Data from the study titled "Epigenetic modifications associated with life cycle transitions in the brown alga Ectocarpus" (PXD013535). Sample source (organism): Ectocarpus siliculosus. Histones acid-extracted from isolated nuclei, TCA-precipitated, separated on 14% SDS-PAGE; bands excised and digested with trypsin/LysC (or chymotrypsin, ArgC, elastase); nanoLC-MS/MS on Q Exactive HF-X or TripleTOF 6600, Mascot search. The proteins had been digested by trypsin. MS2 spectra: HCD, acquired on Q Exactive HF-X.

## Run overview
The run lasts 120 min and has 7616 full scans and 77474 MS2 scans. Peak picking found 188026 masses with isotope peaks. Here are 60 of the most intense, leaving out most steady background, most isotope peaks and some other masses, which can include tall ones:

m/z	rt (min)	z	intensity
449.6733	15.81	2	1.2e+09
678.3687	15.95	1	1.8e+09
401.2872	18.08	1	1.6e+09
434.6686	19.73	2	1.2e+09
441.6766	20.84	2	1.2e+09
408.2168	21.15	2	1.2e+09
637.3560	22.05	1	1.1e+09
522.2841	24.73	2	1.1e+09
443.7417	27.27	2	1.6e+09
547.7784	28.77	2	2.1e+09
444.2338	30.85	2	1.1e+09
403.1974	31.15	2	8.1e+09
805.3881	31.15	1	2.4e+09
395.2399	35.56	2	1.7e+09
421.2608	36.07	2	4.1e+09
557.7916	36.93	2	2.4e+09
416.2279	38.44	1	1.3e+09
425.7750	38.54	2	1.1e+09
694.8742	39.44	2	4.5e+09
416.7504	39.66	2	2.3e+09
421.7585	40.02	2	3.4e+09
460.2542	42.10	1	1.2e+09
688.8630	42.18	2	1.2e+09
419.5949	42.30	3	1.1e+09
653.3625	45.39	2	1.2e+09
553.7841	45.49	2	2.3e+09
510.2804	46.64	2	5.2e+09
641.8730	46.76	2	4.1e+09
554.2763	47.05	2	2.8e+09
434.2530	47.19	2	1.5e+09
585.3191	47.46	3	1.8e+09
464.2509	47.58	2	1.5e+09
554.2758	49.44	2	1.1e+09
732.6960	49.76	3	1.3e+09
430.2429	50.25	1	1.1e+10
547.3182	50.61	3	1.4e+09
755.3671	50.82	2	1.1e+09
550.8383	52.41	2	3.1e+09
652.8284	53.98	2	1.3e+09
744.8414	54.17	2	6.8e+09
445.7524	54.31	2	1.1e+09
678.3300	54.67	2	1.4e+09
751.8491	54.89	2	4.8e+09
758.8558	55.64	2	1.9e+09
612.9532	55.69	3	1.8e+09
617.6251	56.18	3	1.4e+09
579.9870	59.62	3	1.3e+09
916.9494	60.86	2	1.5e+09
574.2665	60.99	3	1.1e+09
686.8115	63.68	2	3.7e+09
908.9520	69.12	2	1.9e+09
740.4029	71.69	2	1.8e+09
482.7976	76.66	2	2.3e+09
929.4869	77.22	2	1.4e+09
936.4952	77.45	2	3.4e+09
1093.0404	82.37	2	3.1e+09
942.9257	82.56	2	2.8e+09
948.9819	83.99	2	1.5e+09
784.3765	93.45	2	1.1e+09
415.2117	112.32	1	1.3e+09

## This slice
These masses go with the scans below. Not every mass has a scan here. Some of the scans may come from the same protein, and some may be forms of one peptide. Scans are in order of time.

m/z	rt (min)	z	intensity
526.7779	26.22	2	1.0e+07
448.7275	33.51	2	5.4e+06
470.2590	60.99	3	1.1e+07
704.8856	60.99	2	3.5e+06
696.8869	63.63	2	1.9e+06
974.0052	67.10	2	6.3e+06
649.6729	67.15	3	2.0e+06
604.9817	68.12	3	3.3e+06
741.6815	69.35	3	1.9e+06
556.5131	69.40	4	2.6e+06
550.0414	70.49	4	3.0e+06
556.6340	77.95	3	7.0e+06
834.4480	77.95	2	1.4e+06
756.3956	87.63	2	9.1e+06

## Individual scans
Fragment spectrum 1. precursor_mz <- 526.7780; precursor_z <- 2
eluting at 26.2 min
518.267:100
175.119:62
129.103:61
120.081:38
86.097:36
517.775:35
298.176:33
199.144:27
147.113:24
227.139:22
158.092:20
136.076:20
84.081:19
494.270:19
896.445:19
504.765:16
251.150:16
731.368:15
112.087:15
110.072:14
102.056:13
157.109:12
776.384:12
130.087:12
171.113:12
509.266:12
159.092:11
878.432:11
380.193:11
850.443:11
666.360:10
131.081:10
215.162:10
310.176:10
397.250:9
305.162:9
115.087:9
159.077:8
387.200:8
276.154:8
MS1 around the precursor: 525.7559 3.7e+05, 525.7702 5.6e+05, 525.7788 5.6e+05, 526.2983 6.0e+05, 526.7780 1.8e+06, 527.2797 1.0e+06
Candidate sequences:
1. RTELSSGFR (0.99)
Protein: Hypoxanthine phosphoribosyltransferase (Esi_0002_0301, D7FQD8)
Interpreted peaks:
* 175.119 = y1
* 666.360 = y6
* 896.445 = y8
* 387.200 = b3
* 731.368 = b7
* 878.432 = b8
* 157.109 = y1-H2O
* 158.092 = y1-NH3
* 305.162 = y2-NH3
* 850.443 = a8
* 517.775 = parent-H2O++
* 518.267 = parent-NH3++
* 86.097 = L/I immonium
* 102.056 = E immonium
* 112.087 = R-NH3 immonium
* 120.081 = F immonium

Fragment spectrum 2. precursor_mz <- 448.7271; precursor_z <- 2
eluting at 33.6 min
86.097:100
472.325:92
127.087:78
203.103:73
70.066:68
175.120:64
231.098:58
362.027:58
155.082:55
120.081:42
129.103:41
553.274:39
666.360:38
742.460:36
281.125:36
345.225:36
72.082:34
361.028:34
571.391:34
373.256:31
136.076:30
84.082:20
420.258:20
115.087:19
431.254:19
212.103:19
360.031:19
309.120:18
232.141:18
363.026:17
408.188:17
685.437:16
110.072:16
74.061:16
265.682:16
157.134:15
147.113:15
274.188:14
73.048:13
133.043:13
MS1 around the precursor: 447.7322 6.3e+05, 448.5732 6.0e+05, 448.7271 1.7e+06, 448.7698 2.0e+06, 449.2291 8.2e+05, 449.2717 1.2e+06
Relative to scan 1, this peptide measures about 156.10 Da lighter. Shared peaks include scan 1's y1 and y6. Shifted by that mass: scan 1's b3 to 231.098 (b2 here).
Candidate sequences:
1. TELSSGFR (0.90)
Protein: Hypoxanthine phosphoribosyltransferase (Esi_0002_0301, D7FQD8)
Interpreted peaks:
* 175.120 = y1
* 553.274 = y5
* 666.360 = y6
* 231.098 = b2
* 74.061 = a1
* 203.103 = a2
* 86.097 = L/I immonium
* 120.081 = F immonium
Probable co-eluting peptide: GPGNVVVVR/2 at m/z 448.77, with b2 155.082, b3 212.103, y2 274.188, y3 373.256, y4 472.325, y5 571.391, y6 685.437, y7 742.460

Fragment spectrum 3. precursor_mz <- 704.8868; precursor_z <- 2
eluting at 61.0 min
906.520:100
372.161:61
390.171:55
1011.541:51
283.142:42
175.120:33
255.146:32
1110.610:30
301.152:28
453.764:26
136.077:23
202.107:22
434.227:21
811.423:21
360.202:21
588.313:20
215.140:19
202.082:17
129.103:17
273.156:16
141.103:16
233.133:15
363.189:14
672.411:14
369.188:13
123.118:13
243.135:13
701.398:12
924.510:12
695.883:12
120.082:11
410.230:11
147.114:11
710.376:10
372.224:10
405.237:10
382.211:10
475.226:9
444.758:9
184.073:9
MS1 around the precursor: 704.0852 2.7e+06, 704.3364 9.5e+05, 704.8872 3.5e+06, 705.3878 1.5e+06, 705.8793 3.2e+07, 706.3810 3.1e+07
Candidate sequences:
1. EIM(+15.99)IPHGLVIDR (0.99)
Protein: Hypoxanthine phosphoribosyltransferase (Esi_0002_0301, D7FQD8)
Interpreted peaks:
* 175.120 = y1
* 672.411 = y6
* 405.237 = y7++
* 906.520 = y8
* 453.764 = y8++
* 243.135 = b2
* 390.171 = b3
* 369.188 = b6++
* 444.758 = y8-H2O++
* 372.161 = b3-H2O
* 215.140 = a2
* 695.883 = parent-H2O++
Probable co-eluting peptide: GGSVVSLTYIASEK/2 at m/z 705.88, with y1 147.114, b3 202.082, b4 301.152, y3 363.189, y4 434.227, y6 710.376, y7 811.423, y8 924.510, y9 1011.541, y10 1110.610

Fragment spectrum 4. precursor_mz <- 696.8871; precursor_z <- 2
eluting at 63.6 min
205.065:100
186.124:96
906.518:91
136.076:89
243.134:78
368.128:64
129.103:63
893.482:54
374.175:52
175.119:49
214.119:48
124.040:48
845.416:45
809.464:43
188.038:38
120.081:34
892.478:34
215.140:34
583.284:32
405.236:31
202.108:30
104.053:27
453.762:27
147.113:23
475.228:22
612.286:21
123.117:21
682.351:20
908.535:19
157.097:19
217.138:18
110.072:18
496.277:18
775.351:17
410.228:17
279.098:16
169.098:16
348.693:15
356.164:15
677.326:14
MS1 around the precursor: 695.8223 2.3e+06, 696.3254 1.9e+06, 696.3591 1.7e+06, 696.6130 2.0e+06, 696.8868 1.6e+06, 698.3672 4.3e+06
Relative to scan 3, the neutral mass is about 16.00 Da lighter. The peaks in common include scan 3's b2, y1, y7++, y8 and y8++. Shifted by that mass: scan 3's b3 to 374.175.
Candidate sequences:
1. EIMIPHGLVIDR (0.90)
Protein: Hypoxanthine phosphoribosyltransferase (Esi_0002_0301, D7FQD8)
Interpreted peaks:
* 175.119 = y1
* 809.464 = y7
* 405.236 = y7++
* 906.518 = y8
* 453.762 = y8++
* 243.134 = b2
* 374.175 = b3
* 356.164 = b3-H2O
* 215.140 = a2
* 104.053 = M immonium
* 110.072 = H immonium

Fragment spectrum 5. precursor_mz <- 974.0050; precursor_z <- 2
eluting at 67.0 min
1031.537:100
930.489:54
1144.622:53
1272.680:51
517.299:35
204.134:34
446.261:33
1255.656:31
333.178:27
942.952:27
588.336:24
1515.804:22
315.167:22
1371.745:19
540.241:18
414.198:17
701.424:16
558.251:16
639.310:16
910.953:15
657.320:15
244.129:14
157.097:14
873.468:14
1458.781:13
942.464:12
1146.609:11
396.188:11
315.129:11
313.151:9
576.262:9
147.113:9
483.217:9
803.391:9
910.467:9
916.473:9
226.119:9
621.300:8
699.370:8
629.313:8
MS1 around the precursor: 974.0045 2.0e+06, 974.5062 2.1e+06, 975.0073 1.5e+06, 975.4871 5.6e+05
Candidate sequences:
1. GVSSTGSVQITGGDLAALEGK (0.99)
Protein: Hypoxanthine phosphoribosyltransferase (Esi_0002_0301, D7FQD8)
Interpreted peaks:
* 147.113 = y1
* 204.134 = y2
* 333.178 = y3
* 446.261 = y4
* 517.299 = y5
* 588.336 = y6
* 701.424 = y7
* 873.468 = y9
* 930.489 = y10
* 1031.537 = y11
* 1144.622 = y12
* 1272.680 = y13
* 1371.745 = y14
* 1458.781 = y15
* 1515.804 = y16
* 157.097 = b2
* 244.129 = b3
* 576.262 = b7
* 803.391 = b9
* 916.473 = b10
* 315.167 = y3-H2O
* 1255.656 = y13-NH3
* 226.119 = b3-H2O
* 313.151 = b4-H2O
* 414.198 = b5-H2O
* 558.251 = b7-H2O
* 657.320 = b8-H2O

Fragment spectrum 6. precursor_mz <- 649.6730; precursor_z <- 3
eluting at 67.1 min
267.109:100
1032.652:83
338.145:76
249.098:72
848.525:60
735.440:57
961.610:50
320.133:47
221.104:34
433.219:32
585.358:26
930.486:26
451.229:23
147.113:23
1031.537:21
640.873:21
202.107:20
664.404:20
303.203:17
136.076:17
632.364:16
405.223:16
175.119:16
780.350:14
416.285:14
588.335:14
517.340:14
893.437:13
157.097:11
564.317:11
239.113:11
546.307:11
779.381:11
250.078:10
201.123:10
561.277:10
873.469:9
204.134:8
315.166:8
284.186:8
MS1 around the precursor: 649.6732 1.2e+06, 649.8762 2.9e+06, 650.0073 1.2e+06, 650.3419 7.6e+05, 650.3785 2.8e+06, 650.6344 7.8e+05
The same neutral mass as scan 5, at another charge and at about the same time. Shared peaks include that scan's b2, y1, y2, y6, y9, y10 and y11.
Candidate sequences:
1. GVSSTGSVQITGGDLAALEGK (0.90)
Protein: Hypoxanthine phosphoribosyltransferase (Esi_0002_0301, D7FQD8)
Interpreted peaks:
* 147.113 = y1
* 204.134 = y2
* 588.335 = y6
* 873.469 = y9
* 930.486 = y10
* 1031.537 = y11
* 157.097 = b2
* 315.166 = y3-H2O
Probable co-eluting peptide: EHALLAFTLGVK/2 at m/z 649.88, with b2 267.109, y3 303.203, b3 338.145, y4 416.285, b4 451.229, b5 564.317, y6 664.404, y7 735.440, y8 848.525, y9 961.610, y10 1032.652

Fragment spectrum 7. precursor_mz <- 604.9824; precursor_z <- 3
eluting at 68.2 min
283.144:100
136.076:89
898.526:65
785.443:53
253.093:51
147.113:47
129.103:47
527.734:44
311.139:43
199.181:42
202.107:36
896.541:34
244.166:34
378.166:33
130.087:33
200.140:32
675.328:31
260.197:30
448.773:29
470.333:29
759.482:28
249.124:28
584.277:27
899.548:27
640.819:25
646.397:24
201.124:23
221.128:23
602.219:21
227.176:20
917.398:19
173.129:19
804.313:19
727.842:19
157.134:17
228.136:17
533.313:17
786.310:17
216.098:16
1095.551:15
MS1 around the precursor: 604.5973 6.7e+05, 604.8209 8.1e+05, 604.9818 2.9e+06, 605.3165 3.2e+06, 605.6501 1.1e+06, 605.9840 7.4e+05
Candidate sequences:
1. HDYADTTIHLLC(+71.04)VLK (0.90)
Protein: Hypoxanthine phosphoribosyltransferase (Esi_0002_0301, D7FQD8)
Interpreted peaks:
* 147.113 = y1
* 260.197 = y2
* 533.313 = y4
* 646.397 = y5
* 759.482 = y6
* 896.541 = y7
* 448.773 = y7++
* 253.093 = b2
* 602.219 = b5
* 804.313 = b7
* 917.398 = b8
* 527.734 = b9++
* 584.277 = b10++
* 640.819 = b11++
* 727.842 = b12++
* 129.103 = y1-H2O
* 130.087 = y1-NH3
* 786.310 = b7-H2O
* 199.181 = LL-CO internal
* 227.176 = LL internal
* 136.076 = Y immonium

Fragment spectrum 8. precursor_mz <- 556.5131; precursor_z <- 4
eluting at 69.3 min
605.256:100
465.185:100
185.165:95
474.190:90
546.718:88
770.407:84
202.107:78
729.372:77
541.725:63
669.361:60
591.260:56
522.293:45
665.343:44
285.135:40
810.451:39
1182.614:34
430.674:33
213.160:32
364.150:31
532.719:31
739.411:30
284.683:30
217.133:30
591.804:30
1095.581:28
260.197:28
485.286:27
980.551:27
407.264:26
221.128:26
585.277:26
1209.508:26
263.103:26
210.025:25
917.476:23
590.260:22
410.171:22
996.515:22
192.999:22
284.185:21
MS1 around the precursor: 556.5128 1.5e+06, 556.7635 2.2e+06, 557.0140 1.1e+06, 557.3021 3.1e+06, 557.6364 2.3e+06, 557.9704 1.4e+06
Candidate sequences:
1. FHDHADHSYVPFTFDFIK (0.99)
Protein: Hypoxanthine phosphoribosyltransferase (Esi_0002_0301, D7FQD8)
Interpreted peaks:
* 260.197 = y2
* 407.264 = y3
* 522.293 = y4
* 669.361 = y5
* 770.407 = y6
* 917.476 = y7
* 285.135 = b2
* 430.674 = b7++
* 474.190 = b8++
* 1209.508 = b10
* 605.256 = b10++
* 996.515 = y8-H2O
* 1095.581 = y9-H2O
* 465.185 = b8-H2O++
* 546.718 = b9-H2O++
* 263.103 = FD internal
* 364.150 = TFD internal
* 410.171 = FDF internal

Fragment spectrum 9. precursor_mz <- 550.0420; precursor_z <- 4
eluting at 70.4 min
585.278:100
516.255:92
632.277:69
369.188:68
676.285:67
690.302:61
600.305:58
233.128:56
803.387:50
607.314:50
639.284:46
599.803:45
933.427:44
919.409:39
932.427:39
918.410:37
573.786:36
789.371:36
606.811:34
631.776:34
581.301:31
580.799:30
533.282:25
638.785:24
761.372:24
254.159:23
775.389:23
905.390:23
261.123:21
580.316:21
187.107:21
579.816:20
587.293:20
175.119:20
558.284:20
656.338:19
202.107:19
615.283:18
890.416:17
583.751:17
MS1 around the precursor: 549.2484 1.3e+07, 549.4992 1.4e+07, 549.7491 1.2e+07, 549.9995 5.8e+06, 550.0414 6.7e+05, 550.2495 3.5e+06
Candidate sequences: none found

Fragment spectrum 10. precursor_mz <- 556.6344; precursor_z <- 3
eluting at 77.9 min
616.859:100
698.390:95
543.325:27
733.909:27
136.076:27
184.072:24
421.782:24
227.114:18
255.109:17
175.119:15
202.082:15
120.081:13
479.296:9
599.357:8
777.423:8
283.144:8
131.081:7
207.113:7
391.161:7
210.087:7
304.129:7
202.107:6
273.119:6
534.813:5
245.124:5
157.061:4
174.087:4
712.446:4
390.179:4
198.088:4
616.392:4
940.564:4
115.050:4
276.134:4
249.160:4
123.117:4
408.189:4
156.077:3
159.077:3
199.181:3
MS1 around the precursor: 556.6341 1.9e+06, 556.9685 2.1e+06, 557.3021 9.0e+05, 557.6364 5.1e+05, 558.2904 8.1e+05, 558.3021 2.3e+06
Candidate sequences:
1. GGSAYFQDLITALRR (0.99)
Protein: Hypoxanthine phosphoribosyltransferase (Esi_0002_0301, D7FQD8)
Interpreted peaks:
* 175.119 = y1
* 616.392 = y5
* 421.782 = y7++
* 479.296 = y8++
* 543.325 = y9++
* 616.859 = y10++
* 698.390 = y11++
* 733.909 = y12++
* 777.423 = y13++
* 115.050 = b2
* 202.082 = b3
* 273.119 = b4
* 599.357 = y5-NH3
* 712.446 = y6-NH3
* 940.564 = y8-NH3
* 534.813 = y9-NH3++
* 184.072 = b3-H2O
* 255.109 = b4-H2O
* 174.087 = a3
* 245.124 = a4
* 131.081 = SA-CO internal
* 159.077 = SA internal
* 276.134 = FQ internal
* 391.161 = FQD internal
* 120.081 = F immonium
* 136.076 = Y immonium

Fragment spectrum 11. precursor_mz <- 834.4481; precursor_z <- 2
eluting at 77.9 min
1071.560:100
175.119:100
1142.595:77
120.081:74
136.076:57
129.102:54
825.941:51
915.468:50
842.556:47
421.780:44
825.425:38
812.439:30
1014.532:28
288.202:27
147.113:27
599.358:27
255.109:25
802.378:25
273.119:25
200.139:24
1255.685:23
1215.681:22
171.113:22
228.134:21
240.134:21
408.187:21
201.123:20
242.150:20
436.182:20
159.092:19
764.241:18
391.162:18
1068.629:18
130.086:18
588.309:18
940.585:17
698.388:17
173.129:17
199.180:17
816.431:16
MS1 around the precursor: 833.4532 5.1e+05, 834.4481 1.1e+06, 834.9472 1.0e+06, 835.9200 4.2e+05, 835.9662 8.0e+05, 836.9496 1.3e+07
The same neutral mass as scan 10, at another charge and at about the same time. The peaks in common include scan 10's b4, y1, y7++ and y11++.
Candidate sequences:
1. GGSAYFQDLITALRR (0.90)
Protein: Hypoxanthine phosphoribosyltransferase (Esi_0002_0301, D7FQD8)
Interpreted peaks:
* 175.119 = y1
* 842.556 = y7
* 421.780 = y7++
* 698.388 = y11++
* 273.119 = b4
* 436.182 = b5
* 599.358 = y5-NH3
* 1215.681 = y10-NH3
* 255.109 = b4-H2O
* 408.187 = a5
* 391.162 = FQD internal
* 120.081 = F immonium
* 136.076 = Y immonium

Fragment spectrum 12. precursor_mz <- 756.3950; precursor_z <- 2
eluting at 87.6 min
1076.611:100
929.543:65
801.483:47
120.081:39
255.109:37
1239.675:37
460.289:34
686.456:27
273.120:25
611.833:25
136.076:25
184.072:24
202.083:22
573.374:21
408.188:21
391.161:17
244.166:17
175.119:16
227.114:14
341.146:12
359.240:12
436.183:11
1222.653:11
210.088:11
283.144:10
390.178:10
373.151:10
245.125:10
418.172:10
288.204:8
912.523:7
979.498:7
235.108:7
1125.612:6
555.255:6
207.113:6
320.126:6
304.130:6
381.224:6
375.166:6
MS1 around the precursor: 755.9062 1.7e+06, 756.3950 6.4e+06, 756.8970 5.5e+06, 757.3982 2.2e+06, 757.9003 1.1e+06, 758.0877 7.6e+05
Relative to scan 10, the neutral mass is about 156.11 Da lighter. Recurring here: scan 10's b3, b4 and y1. Moved by the same mass: that scan's y5 to 460.289 (y4 here).
Candidate sequences:
1. GGSAYFQDLITALR (0.99)
Protein: Hypoxanthine phosphoribosyltransferase (Esi_0002_0301, D7FQD8)
Interpreted peaks:
* 175.119 = y1
* 288.204 = y2
* 359.240 = y3
* 460.289 = y4
* 573.374 = y5
* 686.456 = y6
* 801.483 = y7
* 929.543 = y8
* 1076.611 = y9
* 1239.675 = y10
* 202.083 = b3
* 273.120 = b4
* 436.183 = b5
* 912.523 = y8-NH3
* 1222.653 = y10-NH3
* 611.833 = y10-NH3++
* 184.072 = b3-H2O
* 255.109 = b4-H2O
* 418.172 = b5-H2O
* 245.125 = a4
* 408.188 = a5
* 207.113 = AY-CO internal
* 235.108 = AY internal
* 391.161 = FQD internal
* 120.081 = F immonium
* 136.076 = Y immonium

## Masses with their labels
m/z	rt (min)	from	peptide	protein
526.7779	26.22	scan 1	RTELSSGFR	Hypoxanthine phosphoribosyltransferase (D7FQD8)
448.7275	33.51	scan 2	TELSSGFR	Hypoxanthine phosphoribosyltransferase (D7FQD8)
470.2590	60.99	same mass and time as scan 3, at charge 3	EIM(+15.99)IPHGLVIDR	Hypoxanthine phosphoribosyltransferase (D7FQD8)
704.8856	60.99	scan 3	EIM(+15.99)IPHGLVIDR	Hypoxanthine phosphoribosyltransferase (D7FQD8)
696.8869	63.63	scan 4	EIMIPHGLVIDR	Hypoxanthine phosphoribosyltransferase (D7FQD8)
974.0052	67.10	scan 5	GVSSTGSVQITGGDLAALEGK	Hypoxanthine phosphoribosyltransferase (D7FQD8)
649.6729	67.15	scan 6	GVSSTGSVQITGGDLAALEGK	Hypoxanthine phosphoribosyltransferase (D7FQD8)
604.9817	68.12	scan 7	HDYADTTIHLLC(+71.04)VLK	Hypoxanthine phosphoribosyltransferase (D7FQD8)
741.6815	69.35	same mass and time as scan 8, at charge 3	FHDHADHSYVPFTFDFIK	Hypoxanthine phosphoribosyltransferase (D7FQD8)
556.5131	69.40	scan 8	FHDHADHSYVPFTFDFIK	Hypoxanthine phosphoribosyltransferase (D7FQD8)
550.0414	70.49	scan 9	not assigned	-
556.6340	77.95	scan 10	GGSAYFQDLITALRR	Hypoxanthine phosphoribosyltransferase (D7FQD8)
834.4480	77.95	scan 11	GGSAYFQDLITALRR	Hypoxanthine phosphoribosyltransferase (D7FQD8)
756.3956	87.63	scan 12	GGSAYFQDLITALR	Hypoxanthine phosphoribosyltransferase (D7FQD8)

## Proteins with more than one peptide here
- Scans 1, 2, 3, 4, 5, 6, 7, 8, 10, 11 and 12: 8 peptides of Hypoxanthine phosphoribosyltransferase (Esi_0002_0301, D7FQD8). These scans cover residues 52-63, 73-120, 126-146 and 185-193 of its 240 residues.